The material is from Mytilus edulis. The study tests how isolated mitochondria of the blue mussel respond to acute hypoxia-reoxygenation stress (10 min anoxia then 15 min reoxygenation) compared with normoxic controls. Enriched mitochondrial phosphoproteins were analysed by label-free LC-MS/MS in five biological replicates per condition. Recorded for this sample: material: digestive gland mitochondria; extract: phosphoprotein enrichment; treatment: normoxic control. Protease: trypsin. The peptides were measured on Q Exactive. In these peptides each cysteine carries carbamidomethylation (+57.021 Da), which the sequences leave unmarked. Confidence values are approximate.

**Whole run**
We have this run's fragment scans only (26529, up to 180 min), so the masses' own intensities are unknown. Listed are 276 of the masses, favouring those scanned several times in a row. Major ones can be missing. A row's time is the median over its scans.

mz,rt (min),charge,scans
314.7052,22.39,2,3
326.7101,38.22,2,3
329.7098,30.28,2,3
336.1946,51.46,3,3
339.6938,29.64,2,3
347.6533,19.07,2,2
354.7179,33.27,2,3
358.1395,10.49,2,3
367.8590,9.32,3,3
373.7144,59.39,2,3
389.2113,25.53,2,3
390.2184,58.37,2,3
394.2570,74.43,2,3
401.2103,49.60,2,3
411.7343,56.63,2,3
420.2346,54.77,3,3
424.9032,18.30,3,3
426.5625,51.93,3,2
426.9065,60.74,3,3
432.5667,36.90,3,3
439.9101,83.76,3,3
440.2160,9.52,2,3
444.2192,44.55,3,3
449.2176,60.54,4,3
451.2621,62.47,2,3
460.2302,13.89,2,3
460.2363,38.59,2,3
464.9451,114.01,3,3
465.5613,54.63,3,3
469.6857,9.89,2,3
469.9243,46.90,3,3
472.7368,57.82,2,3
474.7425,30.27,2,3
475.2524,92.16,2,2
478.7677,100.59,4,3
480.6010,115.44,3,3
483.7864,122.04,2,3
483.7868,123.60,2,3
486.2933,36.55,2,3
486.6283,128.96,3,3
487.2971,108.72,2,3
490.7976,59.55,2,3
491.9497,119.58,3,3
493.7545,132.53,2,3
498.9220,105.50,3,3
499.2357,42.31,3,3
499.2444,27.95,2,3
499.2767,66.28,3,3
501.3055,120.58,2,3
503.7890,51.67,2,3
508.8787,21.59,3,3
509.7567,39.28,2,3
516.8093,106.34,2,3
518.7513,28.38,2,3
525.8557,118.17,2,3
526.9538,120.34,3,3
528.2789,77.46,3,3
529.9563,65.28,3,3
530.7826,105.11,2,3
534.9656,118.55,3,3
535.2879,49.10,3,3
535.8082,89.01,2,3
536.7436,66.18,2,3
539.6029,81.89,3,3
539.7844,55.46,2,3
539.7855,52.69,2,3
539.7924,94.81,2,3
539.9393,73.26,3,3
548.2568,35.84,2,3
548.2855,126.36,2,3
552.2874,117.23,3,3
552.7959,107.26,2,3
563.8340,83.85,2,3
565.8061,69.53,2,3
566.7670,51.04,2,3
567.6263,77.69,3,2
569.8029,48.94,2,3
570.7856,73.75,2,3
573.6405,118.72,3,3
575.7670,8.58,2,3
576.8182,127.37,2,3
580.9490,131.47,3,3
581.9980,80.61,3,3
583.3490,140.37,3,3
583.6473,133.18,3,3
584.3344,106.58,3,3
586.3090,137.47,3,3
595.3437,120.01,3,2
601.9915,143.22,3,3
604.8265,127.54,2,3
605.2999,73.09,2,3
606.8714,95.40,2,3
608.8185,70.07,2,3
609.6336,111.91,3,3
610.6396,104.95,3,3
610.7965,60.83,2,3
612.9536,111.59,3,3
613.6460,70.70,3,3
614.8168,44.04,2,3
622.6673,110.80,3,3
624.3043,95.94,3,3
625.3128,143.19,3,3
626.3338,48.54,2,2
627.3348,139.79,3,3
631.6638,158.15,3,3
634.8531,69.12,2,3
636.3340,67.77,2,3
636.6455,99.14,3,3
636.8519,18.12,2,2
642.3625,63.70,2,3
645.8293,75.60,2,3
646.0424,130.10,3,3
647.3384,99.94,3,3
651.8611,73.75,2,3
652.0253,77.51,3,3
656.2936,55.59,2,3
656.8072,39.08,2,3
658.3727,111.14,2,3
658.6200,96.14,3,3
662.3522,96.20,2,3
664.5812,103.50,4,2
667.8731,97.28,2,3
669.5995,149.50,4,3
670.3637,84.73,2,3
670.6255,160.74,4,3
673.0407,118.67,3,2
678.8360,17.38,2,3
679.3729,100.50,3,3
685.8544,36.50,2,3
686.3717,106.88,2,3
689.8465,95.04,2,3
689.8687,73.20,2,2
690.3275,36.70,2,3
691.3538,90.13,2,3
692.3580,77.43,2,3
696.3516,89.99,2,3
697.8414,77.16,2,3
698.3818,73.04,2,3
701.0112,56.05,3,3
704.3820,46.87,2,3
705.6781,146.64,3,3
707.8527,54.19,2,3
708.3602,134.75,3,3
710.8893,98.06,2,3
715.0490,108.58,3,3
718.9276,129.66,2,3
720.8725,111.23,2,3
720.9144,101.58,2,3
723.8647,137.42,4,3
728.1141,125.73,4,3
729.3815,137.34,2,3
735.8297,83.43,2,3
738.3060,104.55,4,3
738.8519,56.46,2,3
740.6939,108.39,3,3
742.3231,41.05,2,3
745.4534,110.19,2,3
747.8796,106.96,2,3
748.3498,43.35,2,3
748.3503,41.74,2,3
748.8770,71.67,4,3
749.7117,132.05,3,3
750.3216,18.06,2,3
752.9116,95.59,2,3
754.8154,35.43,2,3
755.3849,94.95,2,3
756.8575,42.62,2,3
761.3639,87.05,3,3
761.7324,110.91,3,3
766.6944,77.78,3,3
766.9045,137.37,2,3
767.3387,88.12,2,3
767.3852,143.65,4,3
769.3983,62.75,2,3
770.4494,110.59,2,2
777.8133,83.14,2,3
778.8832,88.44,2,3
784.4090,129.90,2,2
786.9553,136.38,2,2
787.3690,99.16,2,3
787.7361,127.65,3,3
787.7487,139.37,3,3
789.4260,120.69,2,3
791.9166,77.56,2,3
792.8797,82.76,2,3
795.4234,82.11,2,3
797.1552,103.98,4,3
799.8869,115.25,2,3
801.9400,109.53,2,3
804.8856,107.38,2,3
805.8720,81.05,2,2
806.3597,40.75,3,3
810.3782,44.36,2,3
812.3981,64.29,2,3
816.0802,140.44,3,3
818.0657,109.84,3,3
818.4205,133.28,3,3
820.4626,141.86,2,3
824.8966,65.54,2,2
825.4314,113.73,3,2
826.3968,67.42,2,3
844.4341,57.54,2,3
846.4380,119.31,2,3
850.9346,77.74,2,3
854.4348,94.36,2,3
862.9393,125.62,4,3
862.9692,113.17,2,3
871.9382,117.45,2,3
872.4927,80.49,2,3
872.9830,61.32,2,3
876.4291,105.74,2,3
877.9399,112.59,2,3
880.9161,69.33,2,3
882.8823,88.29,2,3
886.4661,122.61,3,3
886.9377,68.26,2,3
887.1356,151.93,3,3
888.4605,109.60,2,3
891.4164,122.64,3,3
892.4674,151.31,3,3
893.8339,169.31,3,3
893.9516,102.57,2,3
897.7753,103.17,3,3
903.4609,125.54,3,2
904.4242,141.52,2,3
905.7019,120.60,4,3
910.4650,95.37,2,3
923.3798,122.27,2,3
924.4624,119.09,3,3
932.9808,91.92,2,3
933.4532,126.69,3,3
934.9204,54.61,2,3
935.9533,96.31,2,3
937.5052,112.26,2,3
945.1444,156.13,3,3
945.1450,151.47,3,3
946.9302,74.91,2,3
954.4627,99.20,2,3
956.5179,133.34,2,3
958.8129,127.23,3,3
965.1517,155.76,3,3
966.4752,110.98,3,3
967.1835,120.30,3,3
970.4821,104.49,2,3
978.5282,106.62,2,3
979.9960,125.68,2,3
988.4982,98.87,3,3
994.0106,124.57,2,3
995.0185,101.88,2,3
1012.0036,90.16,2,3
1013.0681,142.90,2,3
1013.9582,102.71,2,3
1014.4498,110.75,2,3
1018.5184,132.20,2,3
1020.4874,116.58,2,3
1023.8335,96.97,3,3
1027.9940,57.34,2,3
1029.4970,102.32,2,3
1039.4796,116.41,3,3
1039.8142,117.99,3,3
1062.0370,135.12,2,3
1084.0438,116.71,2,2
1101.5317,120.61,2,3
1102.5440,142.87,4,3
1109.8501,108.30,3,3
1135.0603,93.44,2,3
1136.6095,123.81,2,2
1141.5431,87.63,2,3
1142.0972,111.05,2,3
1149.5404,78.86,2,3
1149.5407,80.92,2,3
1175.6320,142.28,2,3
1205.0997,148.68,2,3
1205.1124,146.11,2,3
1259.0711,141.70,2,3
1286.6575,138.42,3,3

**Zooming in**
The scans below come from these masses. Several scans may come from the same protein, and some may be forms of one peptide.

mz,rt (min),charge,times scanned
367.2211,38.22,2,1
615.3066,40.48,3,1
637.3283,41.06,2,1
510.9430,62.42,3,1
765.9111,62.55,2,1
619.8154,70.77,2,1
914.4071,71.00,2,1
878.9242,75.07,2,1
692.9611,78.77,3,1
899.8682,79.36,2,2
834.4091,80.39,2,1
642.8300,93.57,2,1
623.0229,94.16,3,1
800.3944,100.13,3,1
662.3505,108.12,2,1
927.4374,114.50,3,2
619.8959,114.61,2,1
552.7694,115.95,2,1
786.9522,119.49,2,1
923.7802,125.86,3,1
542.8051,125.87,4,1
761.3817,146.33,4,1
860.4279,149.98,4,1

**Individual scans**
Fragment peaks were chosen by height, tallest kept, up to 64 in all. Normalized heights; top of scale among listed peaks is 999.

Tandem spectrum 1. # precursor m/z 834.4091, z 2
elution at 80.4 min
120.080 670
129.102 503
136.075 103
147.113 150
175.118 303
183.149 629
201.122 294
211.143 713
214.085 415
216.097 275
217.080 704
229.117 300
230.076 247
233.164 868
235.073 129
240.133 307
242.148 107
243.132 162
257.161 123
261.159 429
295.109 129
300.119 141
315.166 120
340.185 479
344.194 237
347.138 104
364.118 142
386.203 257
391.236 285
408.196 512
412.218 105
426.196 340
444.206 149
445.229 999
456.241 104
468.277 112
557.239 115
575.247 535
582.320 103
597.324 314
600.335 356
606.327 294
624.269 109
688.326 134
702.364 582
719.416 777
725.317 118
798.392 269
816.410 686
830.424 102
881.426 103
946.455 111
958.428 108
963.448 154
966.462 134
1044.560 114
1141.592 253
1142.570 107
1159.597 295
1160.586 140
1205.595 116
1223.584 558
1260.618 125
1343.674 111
Annotated peaks:
mz,ion
445.229,y4
233.164,a2
217.080,y2-H2O
120.080,imm F
702.364,y6
1223.584,b10
408.196,b3
340.185,internal EPL
261.159,b2
1159.597,b10-CH4SO
386.203,internal QKE
344.194,b3-CH4SO
364.118,internal M(ox)SE
966.462,b8
1260.618,y11
725.317,b6
1205.595,b10-H2O
1044.560,y9
468.277,internal KEPL
1343.674,y12-CH4SO
624.269,b5
830.424,y7
Possible peptides:
  LFM(ox)SETLQKEPLES, probability 99%

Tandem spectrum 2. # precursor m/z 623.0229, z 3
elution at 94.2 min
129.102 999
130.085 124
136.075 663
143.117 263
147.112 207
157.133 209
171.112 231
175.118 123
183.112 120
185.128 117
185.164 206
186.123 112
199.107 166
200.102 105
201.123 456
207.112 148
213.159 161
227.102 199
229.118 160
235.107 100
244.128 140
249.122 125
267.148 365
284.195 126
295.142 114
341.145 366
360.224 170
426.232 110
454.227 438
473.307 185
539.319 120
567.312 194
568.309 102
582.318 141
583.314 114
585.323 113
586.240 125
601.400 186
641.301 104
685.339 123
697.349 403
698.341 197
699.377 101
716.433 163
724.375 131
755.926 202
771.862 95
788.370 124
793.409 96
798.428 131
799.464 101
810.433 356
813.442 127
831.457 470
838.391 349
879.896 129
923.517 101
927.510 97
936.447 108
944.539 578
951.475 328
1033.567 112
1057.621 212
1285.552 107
Annotated peaks:
mz,ion
129.102,y1-H2O
944.539,y8
831.457,y7
201.123,a2
454.227,internal PENL
697.349,b6
341.145,internal PEN
810.433,b7
1057.621,y9
147.112,y1
755.926,y13^2
567.312,b10-H2O^2
601.400,y5
473.307,y4
360.224,y3
716.433,y6
229.118,b2
813.442,y7-H2O
130.085,y1-NH3
923.517,b8
927.510,y8-NH3
793.409,b7-NH3
Possible peptides:
  DLKPENLLLDDKLNVK, probability 99%

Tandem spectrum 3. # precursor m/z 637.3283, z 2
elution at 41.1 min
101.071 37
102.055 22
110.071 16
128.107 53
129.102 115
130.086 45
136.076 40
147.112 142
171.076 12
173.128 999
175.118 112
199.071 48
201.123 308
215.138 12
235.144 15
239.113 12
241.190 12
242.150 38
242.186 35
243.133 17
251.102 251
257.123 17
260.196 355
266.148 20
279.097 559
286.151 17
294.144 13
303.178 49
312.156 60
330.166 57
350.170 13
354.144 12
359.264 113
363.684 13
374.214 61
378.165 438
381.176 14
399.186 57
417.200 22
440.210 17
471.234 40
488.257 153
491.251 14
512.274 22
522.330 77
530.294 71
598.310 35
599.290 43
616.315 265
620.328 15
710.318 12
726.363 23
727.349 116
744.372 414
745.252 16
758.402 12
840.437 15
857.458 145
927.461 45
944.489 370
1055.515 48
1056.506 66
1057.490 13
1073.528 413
Annotated peaks:
mz,ion
173.128,a2
744.372,y6
1073.528,y9
944.489,y8
201.123,b2
616.315,y5
488.257,y4
857.458,y7
727.349,y6-NH3
175.118,y1
1056.506,y9-NH3
374.214,y3
312.156,b3-H2O
399.186,b4-H2O
330.166,b3
303.178,y2
1055.515,y9-H2O
927.461,y8-NH3
599.290,y5-NH3
471.234,y4-NH3
242.150,internal LQ
101.071,imm Q
417.200,b4
512.274,b5-H2O
102.055,imm E
286.151,y2-NH3
243.133,internal IE
257.123,internal QQ
840.437,y7-NH3
215.138,internal IE-CO
Possible peptides:
  SIESLQQNAQR, probability 99%

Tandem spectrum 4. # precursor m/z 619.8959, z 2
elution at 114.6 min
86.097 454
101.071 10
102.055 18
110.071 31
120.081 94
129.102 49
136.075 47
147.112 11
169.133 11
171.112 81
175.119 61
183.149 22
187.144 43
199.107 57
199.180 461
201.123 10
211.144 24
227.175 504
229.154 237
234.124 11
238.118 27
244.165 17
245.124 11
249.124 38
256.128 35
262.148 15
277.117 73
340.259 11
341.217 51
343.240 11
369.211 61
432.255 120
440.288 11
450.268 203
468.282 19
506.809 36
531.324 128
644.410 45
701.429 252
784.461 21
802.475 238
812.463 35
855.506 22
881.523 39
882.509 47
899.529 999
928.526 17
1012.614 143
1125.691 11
Annotated peaks:
mz,ion
899.529,y9
227.175,b2
199.180,a2
86.097,imm L/I
701.429,y7
802.475,y8
450.268,y9^2
1012.614,y10
531.324,y5
432.255,y4
171.112,internal GL
369.211,internal LPTG
175.119,y1
199.107,internal PT
882.509,y9-NH3
644.410,y6
881.523,y9-H2O
506.809,y10^2
256.128,internal PTG
238.118,internal PTG-H2O
211.144,internal LP
183.149,internal LP-CO
784.461,y8-H2O
468.282,internal PTGLV
262.148,y2
340.259,b3
1125.691,y11
245.124,y2-NH3
201.123,internal LS
Possible peptides:
  LLLPTGLVGLSR, probability 99%

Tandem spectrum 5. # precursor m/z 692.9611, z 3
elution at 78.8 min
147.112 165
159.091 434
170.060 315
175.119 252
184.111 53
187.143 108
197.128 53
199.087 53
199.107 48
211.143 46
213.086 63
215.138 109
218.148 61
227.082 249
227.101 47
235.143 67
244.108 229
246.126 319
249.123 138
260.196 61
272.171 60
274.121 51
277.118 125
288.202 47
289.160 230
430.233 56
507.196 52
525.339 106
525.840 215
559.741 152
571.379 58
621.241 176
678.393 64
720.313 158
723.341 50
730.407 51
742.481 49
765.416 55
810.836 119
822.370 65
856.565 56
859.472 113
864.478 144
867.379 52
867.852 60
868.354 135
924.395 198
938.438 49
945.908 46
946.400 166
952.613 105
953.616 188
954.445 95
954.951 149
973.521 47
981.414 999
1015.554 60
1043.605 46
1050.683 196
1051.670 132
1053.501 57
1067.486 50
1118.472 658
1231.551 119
Annotated peaks:
mz,ion
981.414,y9
1118.472,y10
159.091,imm W
246.126,internal CI-CO
175.119,y1
244.108,b2
924.395,y8
621.241,y5
720.313,y6
559.741,y10^2
810.836,y14^2
1231.551,y11
867.852,y15^2
507.196,y4
867.379,y7
274.121,internal CI
945.908,y17^2
Possible peptides:
  WGVNDNCIHGGFVNCGDR, probability 99%

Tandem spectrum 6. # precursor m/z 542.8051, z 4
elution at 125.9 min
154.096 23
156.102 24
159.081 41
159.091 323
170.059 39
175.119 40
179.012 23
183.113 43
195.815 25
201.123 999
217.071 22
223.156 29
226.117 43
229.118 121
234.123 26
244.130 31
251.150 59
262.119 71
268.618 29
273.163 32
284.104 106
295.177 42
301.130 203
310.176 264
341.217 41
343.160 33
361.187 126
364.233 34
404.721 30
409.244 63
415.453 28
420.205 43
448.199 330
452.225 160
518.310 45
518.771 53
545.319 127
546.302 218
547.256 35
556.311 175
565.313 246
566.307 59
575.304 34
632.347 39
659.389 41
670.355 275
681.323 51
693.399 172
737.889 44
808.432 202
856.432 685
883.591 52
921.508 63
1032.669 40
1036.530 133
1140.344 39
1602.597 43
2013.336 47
Annotated peaks:
mz,ion
565.313,y4
546.302,b5-NH3
808.432,y6
693.399,y5
452.225,y3
1036.530,y8
545.319,b5-H2O
409.244,b4-NH3
921.508,y7
566.307,y9-H2O^2
518.771,y8^2
737.889,b13^2
295.177,b3-H2O
659.389,b6-NH3
175.119,y1
632.347,y10^2
364.233,internal ILH
343.160,internal LDN
273.163,b5-H2O^2
404.721,y6^2
Possible peptides:
  QAILHILDNLDLDKLNYR isolated at M+1, probability 90%

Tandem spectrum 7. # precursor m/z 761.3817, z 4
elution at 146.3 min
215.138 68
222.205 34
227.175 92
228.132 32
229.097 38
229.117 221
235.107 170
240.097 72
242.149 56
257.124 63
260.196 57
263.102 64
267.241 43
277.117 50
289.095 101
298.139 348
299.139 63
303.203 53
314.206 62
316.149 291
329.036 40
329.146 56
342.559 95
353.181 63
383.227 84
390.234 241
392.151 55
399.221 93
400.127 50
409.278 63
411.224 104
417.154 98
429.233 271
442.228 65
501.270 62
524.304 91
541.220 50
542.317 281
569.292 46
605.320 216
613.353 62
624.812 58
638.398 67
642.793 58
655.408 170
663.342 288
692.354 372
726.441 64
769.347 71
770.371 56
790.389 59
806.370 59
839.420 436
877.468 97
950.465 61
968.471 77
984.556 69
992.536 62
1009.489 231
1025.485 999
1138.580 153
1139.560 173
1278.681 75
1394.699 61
Annotated peaks:
mz,ion
1025.485,y10
839.420,y8
692.354,y7
298.139,b3-H2O
316.149,b3
542.317,b5
429.233,b4
390.234,y4
229.117,b2
605.320,y6
235.107,internal FS
655.408,b6
1138.580,y11
411.224,b4-H2O
289.095,internal CQ
417.154,internal CQQ
227.175,internal LL
524.304,b5-H2O
968.471,y9
769.347,y14-NH3^2
442.228,internal LAEQ
726.441,b7
257.124,internal QQ
501.270,y5-NH3
314.206,internal SLL
950.465,y9-H2O
1394.699,y13
624.812,y12-H2O^2
242.149,internal QI
329.146,internal AEQ
303.203,y3
277.117,internal EF
228.132,internal IN
Possible peptides:
  LDSLLLAEQINNYCQQIGEFSSQSVGK isolated at M+1, probability 75%
  LDSLLLAEQINN(deam)YCQQIGEFSSQSVGK, probability 10%
  LDSLLLAEQIN(deam)NYCQQIGEFSSQSVGK, probability 10%
The extra dalton could be deamidation or an isotope peak.

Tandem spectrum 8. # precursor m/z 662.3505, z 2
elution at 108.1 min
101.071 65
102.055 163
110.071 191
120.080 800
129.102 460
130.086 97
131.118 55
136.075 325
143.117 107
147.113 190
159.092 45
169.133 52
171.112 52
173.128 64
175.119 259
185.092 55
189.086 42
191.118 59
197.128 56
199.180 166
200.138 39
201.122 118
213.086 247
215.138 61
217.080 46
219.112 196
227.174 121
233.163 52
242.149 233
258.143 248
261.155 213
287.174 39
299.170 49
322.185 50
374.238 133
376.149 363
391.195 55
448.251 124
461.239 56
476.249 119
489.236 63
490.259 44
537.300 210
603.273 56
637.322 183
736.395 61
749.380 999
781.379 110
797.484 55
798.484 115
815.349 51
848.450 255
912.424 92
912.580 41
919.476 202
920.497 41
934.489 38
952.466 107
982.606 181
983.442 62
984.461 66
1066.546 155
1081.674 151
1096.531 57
Annotated peaks:
mz,ion
749.380,y6
120.080,imm F
129.102,y1-H2O
376.149,internal PDY
136.075,imm Y
848.450,y7
258.143,b3
213.086,internal PD
261.155,y2
537.300,y4
919.476,y8
219.112,internal FA
147.113,y1
1066.546,y9
374.238,y3
448.251,a5
476.249,b5
143.117,internal GI-CO
130.086,y1-NH3
489.236,internal PDYL
191.118,internal FA-CO
197.128,internal VP
603.273,internal PDYLN
185.092,internal PD-CO
391.195,internal YLN
171.112,internal GI
169.133,internal VP-CO
Possible peptides:
  SGIFAVPDYLNK, probability 99%

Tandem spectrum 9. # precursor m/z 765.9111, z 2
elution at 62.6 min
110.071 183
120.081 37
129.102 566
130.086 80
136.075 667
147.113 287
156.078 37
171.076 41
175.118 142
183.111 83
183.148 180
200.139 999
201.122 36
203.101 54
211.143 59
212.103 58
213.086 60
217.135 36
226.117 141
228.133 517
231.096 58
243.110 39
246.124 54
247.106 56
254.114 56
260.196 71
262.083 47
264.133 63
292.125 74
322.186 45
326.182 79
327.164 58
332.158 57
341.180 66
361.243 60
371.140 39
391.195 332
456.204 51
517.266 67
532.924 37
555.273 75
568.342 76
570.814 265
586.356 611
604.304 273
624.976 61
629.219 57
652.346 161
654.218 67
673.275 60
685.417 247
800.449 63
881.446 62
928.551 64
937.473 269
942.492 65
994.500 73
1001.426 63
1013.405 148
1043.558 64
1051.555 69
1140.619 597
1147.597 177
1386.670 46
Annotated peaks:
mz,ion
200.139,a2
136.075,imm Y
586.356,y5
1140.619,y10
129.102,y1-H2O
228.133,b2
391.195,b3
147.113,y1
570.814,y10^2
685.417,y6
652.346,y11^2
226.117,internal PQ
130.086,y1-NH3
568.342,y5-H2O
555.273,internal PDKDV
260.196,y2
341.180,internal PDK
928.551,y8
1043.558,y9
800.449,y7
213.086,internal PD
361.243,y3
327.164,internal PQT
456.204,internal PDKD
Possible peptides:
  NLYPDKDVPQTLK, probability 99%

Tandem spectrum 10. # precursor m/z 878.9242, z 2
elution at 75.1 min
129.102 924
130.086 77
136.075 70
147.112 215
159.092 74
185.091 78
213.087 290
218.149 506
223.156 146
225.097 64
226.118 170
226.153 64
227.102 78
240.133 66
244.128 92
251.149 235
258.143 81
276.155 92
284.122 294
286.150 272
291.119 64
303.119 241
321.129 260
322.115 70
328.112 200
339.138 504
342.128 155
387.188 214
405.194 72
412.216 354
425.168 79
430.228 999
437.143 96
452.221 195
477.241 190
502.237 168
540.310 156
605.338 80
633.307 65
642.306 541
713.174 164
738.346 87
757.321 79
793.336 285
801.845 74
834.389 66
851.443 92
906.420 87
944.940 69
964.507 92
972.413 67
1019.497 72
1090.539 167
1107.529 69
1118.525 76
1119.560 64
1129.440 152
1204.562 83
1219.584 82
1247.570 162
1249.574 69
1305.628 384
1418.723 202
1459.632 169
Annotated peaks:
mz,ion
129.102,y1-H2O
339.138,b3
1305.628,y11
793.336,y6
321.129,b3-H2O
147.112,y1
387.188,y3-H2O
1418.723,y12
452.221,b4
1090.539,y9
851.443,b8
276.155,y2
964.507,b9
738.346,b7
906.420,y7
1204.562,y10
258.143,y2-H2O
130.086,y1-NH3
405.194,y3
1019.497,y8
322.115,b3-NH3
1107.529,b10-NH3
633.307,y5
Possible peptides:
  NSHLTNALLCEVEEK, probability 90%

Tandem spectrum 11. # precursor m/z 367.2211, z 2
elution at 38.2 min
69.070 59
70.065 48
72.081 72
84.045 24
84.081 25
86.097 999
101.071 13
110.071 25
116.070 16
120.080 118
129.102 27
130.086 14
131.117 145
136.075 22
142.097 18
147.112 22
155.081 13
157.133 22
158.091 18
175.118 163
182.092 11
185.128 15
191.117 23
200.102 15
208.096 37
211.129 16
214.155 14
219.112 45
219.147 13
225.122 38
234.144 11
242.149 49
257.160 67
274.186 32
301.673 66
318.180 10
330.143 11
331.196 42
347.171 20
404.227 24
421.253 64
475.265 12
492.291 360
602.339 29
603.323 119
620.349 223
Annotated peaks:
mz,ion
86.097,imm L/I
620.349,y6
603.323,y6-NH3
301.673,y6-H2O^2
602.339,y6-H2O
129.102,y1-H2O
84.081,imm K-NH3
147.112,y1
157.133,a2
347.171,y3-H2O
185.128,b2
130.086,y1-NH3
234.144,y2
Possible peptides:
  LAAIMSK, probability 30%
  something unlisted, probability 70%

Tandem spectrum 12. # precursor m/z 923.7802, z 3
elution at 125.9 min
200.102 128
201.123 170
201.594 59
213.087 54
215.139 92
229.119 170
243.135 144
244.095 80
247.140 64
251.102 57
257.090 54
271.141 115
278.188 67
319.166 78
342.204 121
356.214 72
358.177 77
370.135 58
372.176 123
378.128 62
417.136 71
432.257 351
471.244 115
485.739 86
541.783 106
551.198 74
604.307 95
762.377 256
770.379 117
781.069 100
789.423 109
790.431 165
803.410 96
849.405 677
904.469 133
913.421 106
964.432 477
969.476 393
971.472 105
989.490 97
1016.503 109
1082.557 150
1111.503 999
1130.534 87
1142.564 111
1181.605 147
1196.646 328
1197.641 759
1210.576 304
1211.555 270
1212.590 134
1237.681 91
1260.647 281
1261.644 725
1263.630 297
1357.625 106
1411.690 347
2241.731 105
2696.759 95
Annotated peaks: no assignments
Possible peptides: unknown

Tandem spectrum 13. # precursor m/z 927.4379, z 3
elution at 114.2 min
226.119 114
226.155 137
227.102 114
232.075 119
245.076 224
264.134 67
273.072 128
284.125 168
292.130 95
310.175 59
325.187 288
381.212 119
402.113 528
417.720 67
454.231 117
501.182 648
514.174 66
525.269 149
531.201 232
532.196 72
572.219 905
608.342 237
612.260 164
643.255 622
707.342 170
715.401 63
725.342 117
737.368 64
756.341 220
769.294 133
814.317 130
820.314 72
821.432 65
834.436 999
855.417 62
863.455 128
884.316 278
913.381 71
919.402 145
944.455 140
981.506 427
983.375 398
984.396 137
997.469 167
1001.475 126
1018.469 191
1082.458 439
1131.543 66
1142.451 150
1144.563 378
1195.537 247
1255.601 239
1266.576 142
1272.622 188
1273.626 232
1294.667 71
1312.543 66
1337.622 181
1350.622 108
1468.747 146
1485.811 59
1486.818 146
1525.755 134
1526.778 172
Annotated peaks: no assignments
Possible peptides: no peptide assigned

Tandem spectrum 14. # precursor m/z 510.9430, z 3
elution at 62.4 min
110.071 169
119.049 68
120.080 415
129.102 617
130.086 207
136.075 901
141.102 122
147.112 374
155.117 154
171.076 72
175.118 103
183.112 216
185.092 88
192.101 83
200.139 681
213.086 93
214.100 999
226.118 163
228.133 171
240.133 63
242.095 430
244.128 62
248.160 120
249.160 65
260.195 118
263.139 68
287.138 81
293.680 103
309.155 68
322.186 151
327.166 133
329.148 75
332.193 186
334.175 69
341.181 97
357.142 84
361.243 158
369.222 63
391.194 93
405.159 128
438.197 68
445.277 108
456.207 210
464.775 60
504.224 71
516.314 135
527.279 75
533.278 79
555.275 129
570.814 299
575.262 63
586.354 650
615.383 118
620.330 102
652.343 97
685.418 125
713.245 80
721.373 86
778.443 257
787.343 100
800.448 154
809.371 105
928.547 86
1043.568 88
The same neutral mass as scan 9, in a different charge state and at about the same time. Recurring here: scan 9's y3, y5, y6, y7, y8, y9, y10^2 and y11^2.
Annotated peaks:
mz,ion
136.075,imm Y
200.139,a2
586.354,y5
129.102,y1-H2O
147.112,y1
570.814,y10^2
456.207,internal PDKD
130.086,y1-NH3
228.133,b2
361.243,y3
800.448,y7
327.166,internal PQT
555.275,internal PDKDV
685.418,y6
260.195,y2
293.680,y5^2
341.181,internal PDK
652.343,y11^2
391.194,b3
1043.568,y9
928.547,y8
309.155,internal PQT-H2O
464.775,y8^2
Possible peptides:
  NLYPDKDVPQTLK, probability 99%

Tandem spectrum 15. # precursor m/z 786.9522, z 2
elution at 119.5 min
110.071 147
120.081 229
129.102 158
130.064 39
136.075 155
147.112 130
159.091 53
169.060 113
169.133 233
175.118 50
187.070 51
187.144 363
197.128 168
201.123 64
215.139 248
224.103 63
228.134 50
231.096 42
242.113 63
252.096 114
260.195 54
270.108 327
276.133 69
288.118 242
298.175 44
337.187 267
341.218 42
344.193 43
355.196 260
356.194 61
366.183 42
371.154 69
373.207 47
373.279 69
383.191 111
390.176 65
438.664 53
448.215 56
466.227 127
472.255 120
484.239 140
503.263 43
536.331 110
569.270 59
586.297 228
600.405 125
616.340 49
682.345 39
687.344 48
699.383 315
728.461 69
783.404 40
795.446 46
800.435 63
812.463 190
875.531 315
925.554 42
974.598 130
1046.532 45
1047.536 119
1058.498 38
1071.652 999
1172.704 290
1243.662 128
Annotated peaks:
mz,ion
1071.652,y9
187.144,internal TI-CO
270.108,b3-H2O
699.383,internal PVFQNI
875.531,y7
1172.704,y10
215.139,internal TI
288.118,b3
169.133,internal PV-CO
120.081,imm F
586.297,internal PVFQN
197.128,internal PV
129.102,y1-H2O
484.239,b5-H2O
974.598,y8
147.112,y1
600.405,y5
472.255,internal PVFQ
169.060,b2-H2O
383.191,b4-H2O
536.331,y9^2
276.133,internal FQ
373.279,y3
728.461,y6
390.176,internal FQN
356.194,internal QNI
260.195,y2
187.070,b2
228.134,internal NI
373.207,internal GTIT
298.175,internal TPV
503.263,internal FQNI
344.193,internal PVF
341.218,internal NIL
Possible peptides:
  EGTITPVFQNILLK, probability 99%

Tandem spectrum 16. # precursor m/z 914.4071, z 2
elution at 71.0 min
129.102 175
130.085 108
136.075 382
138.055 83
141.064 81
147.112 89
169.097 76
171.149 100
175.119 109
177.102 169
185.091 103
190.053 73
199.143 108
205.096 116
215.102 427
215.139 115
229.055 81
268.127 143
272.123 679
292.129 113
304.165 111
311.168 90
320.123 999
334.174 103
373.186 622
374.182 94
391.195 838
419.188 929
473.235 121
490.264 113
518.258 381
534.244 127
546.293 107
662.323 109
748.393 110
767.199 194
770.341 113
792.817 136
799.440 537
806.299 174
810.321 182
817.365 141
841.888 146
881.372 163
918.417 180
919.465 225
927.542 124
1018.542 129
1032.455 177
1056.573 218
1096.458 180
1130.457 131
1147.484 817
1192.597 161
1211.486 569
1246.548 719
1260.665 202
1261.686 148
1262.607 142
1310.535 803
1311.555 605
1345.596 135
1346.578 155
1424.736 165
Annotated peaks:
mz,ion
320.123,internal DGF
419.188,b4
391.195,a4
1147.484,y11-CH4SO
1310.535,y12
1246.548,y12-CH4SO
272.123,b3
1211.486,y11
215.102,b2
518.258,b5
810.321,y7
1096.458,y10
918.417,y9-CH4SO
1032.455,y10-CH4SO
129.102,y1-H2O
881.372,y8
817.365,y8-CH4SO
534.244,y5
770.341,y14-NH3^2
490.264,a5
304.165,internal GFV
130.085,y1-NH3
147.112,y1
Possible peptides:
  VDGFVVDNTAM(ox)EDNSAK, probability 99%
Likely interfering peptide: GIYAYGFEKPSAIQQR [z=2] - y1 175.119, b3 334.174, y7 799.440, y9 1056.573, y11 1260.665

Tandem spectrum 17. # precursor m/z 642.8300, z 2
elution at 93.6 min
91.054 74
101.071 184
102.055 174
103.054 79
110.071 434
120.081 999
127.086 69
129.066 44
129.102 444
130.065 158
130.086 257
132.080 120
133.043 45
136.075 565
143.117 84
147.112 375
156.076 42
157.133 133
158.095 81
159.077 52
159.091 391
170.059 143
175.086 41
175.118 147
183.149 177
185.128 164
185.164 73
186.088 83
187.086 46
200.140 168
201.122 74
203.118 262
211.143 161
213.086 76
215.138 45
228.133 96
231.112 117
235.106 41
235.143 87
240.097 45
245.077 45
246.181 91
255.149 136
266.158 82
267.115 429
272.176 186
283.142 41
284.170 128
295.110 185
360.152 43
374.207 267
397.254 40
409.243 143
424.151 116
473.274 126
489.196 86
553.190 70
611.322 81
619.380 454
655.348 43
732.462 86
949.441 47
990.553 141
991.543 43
Annotated peaks:
mz,ion
120.081,imm F
136.075,imm Y
619.380,y5
129.102,y1-H2O
267.115,a2
147.112,y1
374.207,internal PIY
130.086,y1-NH3
295.110,b2
102.055,imm E
409.243,y3
990.553,y8
473.274,internal PIYV
231.112,b2-CH4SO
424.151,b3
246.181,y2
732.462,y6
489.196,b4-CH4SO
553.190,b4
360.152,b3-CH4SO
Possible peptides:
  M(ox)FEEIPIYVK, probability 99%

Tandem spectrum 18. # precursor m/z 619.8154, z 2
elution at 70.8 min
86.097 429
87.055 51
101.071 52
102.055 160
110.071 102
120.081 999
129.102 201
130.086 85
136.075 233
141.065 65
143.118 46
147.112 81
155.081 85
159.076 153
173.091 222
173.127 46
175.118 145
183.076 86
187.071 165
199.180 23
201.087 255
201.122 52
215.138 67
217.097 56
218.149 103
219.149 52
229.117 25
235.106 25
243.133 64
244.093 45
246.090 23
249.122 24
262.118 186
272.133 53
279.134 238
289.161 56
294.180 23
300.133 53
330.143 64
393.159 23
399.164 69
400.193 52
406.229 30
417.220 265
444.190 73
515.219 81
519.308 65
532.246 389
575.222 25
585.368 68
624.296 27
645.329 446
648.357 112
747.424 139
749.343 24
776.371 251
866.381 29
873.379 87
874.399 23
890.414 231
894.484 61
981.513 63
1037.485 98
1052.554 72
Annotated peaks:
mz,ion
120.081,imm F
86.097,imm L/I
129.102,y1-H2O
187.071,b2
102.055,imm E
159.076,a2
747.424,y7
648.357,y6
218.149,y2
130.086,y1-NH3
147.112,y1
1052.554,y10
519.308,y5
981.513,y9
894.484,y8
201.122,y2-NH3
406.229,y4
Possible peptides:
  GEASFVELSTAK, probability 99%
Likely interfering peptide: EAFNMIDQNR [z=2] - y1 175.118, b2 201.087, y2 289.161, y3 417.220, y4 532.246, y5 645.329, y6 776.371, y7 890.414, y8 1037.485

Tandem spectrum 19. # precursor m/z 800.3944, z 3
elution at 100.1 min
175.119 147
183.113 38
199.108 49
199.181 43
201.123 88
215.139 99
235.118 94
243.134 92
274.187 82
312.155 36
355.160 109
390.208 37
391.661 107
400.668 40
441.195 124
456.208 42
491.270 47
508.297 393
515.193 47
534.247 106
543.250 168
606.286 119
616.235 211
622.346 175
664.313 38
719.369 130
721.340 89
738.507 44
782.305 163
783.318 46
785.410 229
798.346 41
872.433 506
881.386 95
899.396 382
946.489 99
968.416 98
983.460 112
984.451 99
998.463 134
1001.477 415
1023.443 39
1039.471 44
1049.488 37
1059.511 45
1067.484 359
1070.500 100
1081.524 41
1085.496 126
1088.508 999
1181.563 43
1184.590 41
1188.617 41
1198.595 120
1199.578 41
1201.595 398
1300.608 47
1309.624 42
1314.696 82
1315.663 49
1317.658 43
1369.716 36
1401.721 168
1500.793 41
Annotated peaks:
mz,ion
175.119,y1
719.369,y6
606.286,y5
946.489,y8
968.416,b9
235.118,b2
1317.658,y11
1081.524,b10
1199.578,precursor^2
1188.617,y10
390.208,y3
Possible peptides:
  HPSVVSSCNLELENLITDTNR isolated at M+1, probability 75%
  something unlisted, probability 25%

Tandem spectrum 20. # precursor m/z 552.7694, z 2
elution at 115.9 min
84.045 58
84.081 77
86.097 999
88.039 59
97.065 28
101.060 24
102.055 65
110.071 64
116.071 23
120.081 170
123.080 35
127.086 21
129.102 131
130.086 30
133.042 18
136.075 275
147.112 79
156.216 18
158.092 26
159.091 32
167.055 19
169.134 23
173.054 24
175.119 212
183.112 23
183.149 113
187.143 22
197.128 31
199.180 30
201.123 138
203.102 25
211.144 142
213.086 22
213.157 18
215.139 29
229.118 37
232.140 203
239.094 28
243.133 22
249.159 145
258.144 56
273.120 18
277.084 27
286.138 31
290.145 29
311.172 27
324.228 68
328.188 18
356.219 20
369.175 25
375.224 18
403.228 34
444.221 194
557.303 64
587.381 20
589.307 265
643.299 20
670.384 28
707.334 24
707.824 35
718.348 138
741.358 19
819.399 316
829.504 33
Annotated peaks:
mz,ion
86.097,imm L/I
819.399,y6
589.307,y4
175.119,y1
718.348,y5
201.123,internal LD-CO
102.055,imm E
88.039,a1
84.045,imm E-H2O
258.144,a3
229.118,internal LD
403.228,y3
159.091,imm W
197.128,internal LT-H2O
286.138,b3
215.139,internal LT
290.145,y2
158.092,y1-NH3
369.175,b4-H2O
173.054,b2
187.143,internal LT-CO
273.120,y2-NH3
Possible peptides:
  DGLTEWLDR, probability 99%

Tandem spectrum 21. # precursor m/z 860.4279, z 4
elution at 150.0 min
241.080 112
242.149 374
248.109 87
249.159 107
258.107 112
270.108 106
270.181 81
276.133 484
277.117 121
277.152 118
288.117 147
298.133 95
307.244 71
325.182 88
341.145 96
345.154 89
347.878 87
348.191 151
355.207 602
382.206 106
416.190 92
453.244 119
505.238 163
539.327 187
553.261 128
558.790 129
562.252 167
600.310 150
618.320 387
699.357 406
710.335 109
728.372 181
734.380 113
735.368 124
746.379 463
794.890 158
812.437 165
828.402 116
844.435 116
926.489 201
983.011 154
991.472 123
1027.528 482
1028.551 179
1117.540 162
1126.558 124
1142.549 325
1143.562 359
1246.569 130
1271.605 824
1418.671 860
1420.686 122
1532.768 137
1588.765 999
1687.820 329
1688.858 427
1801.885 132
Annotated peaks: no assignments
Possible peptides: none found

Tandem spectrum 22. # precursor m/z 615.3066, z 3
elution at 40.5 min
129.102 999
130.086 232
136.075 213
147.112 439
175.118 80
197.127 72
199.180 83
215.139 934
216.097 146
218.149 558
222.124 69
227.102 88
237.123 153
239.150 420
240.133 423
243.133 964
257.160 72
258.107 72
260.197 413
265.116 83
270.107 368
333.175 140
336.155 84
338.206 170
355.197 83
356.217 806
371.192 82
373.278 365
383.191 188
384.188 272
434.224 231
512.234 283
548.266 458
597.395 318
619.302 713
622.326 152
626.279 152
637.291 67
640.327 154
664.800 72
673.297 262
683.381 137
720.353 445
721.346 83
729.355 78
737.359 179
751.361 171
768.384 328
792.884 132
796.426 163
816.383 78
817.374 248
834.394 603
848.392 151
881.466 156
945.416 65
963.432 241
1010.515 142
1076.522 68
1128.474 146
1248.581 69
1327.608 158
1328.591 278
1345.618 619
Annotated peaks:
mz,ion
129.102,y1-H2O
243.133,b2
215.139,a2
619.302,y6
1345.618,y13
834.394,y8
218.149,y2
548.266,y5
720.353,y7
147.112,y1
270.107,internal PGD
768.384,b7
512.234,internal PGDLE
1328.591,y13-NH3
817.374,y8-NH3
963.432,y9
130.086,y1-NH3
434.224,y4
383.191,internal PGDL
737.359,y14^2
751.361,b7-NH3
1327.608,y13-H2O
881.466,b8
626.279,internal PGDLEN
216.097,internal NT
1010.515,b9
333.175,y3
792.884,y15-NH3^2
371.192,b3
816.383,y8-H2O
664.800,y13-NH3^2
258.107,internal EQ
257.160,internal QK
1248.581,y12
1076.522,y10
945.416,y9-H2O
Possible peptides:
  IEQKPGDLENTANTDAK, probability 99%

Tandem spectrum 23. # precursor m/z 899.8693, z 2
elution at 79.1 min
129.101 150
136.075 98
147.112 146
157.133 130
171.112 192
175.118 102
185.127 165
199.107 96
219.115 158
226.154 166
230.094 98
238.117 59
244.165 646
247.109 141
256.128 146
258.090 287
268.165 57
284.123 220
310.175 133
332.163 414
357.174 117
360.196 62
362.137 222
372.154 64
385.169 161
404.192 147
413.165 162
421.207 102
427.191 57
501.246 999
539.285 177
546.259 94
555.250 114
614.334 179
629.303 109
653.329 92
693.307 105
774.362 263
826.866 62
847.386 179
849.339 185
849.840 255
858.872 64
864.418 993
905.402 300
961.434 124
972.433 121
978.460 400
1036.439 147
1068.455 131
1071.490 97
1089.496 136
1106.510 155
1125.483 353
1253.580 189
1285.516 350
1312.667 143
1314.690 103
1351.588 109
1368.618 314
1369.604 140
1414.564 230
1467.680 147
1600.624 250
Annotated peaks:
mz,ion
774.362,y7-H2O
1036.439,y9
972.433,y9-CH4SO
629.303,y6-CH4SO
693.307,y6
175.118,y1
372.154,b3-NH3
360.196,y3
Possible peptides:
  QLM(ox)DCVDEVAM(ox)DANR, probability 90%

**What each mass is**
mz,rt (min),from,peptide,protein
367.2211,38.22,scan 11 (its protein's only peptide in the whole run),LAAIMSK (only a guess),"Uncharacterized protein (A0A8S3QB91), if the peptide is right (rests on one peptide)"
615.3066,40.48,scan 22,IEQKPGDLENTANTDAK,NRCAM (A0A8S3VFB3)
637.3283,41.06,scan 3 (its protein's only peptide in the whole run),SIESLQQNAQR,60S ribosomal protein L13 (A0A8S3PX76) (rests on one peptide)
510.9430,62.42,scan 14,NLYPDKDVPQTLK,"Eukaryotic translation initiation factor 3 subunit E,Eukaryotic translation initiation factor 3 subunit E-B,Eukaryotic translation initiation factor 3 subunit E-A (A0A8S3T0L3)"
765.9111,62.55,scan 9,NLYPDKDVPQTLK,"Eukaryotic translation initiation factor 3 subunit E,Eukaryotic translation initiation factor 3 subunit E-B,Eukaryotic translation initiation factor 3 subunit E-A (A0A8S3T0L3)"
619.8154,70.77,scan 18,GEASFVELSTAK,NRCAM (A0A8S3VFB3)
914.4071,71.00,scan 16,VDGFVVDNTAM(ox)EDNSAK,NRCAM (A0A8S3VFB3)
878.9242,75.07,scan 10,NSHLTNALLCEVEEK,Eukaryotic translation initiation factor 3 subunit H (A0A8S3TZM4)
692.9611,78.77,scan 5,WGVNDNCIHGGFVNCGDR,alpha-L-fucosidase (A0A8S3Q868)
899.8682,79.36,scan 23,QLM(ox)DCVDEVAM(ox)DANR,Eukaryotic translation initiation factor 3 subunit H (A0A8S3TZM4)
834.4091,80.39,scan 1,LFM(ox)SETLQKEPLES,Eukaryotic translation initiation factor 3 subunit H (A0A8S3TZM4)
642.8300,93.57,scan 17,M(ox)FEEIPIYVK,Eukaryotic translation initiation factor 3 subunit H (A0A8S3TZM4)
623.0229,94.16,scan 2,DLKPENLLLDDKLNVK,non-specific serine/threonine protein kinase (A0A8S3UD62)
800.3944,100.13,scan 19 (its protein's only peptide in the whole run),HPSVVSSCNLELENLITDTNR isolated at M+1 (uncertain),"Coatomer subunit gamma (A0A8S3QIL6), if the peptide is right (rests on one peptide)"
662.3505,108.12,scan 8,SGIFAVPDYLNK,non-specific serine/threonine protein kinase (A0A8S3UD62)
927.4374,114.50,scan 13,unassigned,-
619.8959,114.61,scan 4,LLLPTGLVGLSR,SLC25A46 (A0A8S3SI59)
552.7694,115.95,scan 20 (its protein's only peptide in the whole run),DGLTEWLDR,"Methionine--tRNA ligase, mitochondrial (A0A8S3V6V6) (rests on one peptide)"
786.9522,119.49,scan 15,EGTITPVFQNILLK,alpha-L-fucosidase (A0A8S3Q868)
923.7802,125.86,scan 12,unassigned,-
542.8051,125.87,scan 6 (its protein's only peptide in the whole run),QAILHILDNLDLDKLNYR isolated at M+1,MYO18 (A0A8S3VR20) (rests on one peptide)
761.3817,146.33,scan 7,LDSLLLAEQINNYCQQIGEFSSQSVGK isolated at M+1 (uncertain),Eukaryotic translation initiation factor 3 subunit H (A0A8S3TZM4)
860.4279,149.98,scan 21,unassigned,-

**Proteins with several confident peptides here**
- Scans 1, 7, 10, 17 and 23: 5 peptides of Eukaryotic translation initiation factor 3 subunit H (MEDL_46888, A0A8S3TZM4). These scans cover residues 172-196, 220-234 and 289-329 of its 329 residues.
- Scans 2 and 8: 2 peptides of non-specific serine/threonine protein kinase (MEDL_55897, A0A8S3UD62). These scans cover residues 140-155 and 229-240 of its 605 residues.
- Scans 5 and 15: 2 peptides of alpha-L-fucosidase (MEDL_6741, A0A8S3Q868). These scans cover residues 94-111 and 173-186 of its 307 residues.
- Scans 16, 18 and 22: 3 peptides of NRCAM (MEDL_67310, A0A8S3VFB3). These scans cover residues 1343-1359, 1643-1659 and 1858-1869 of its 2237 residues.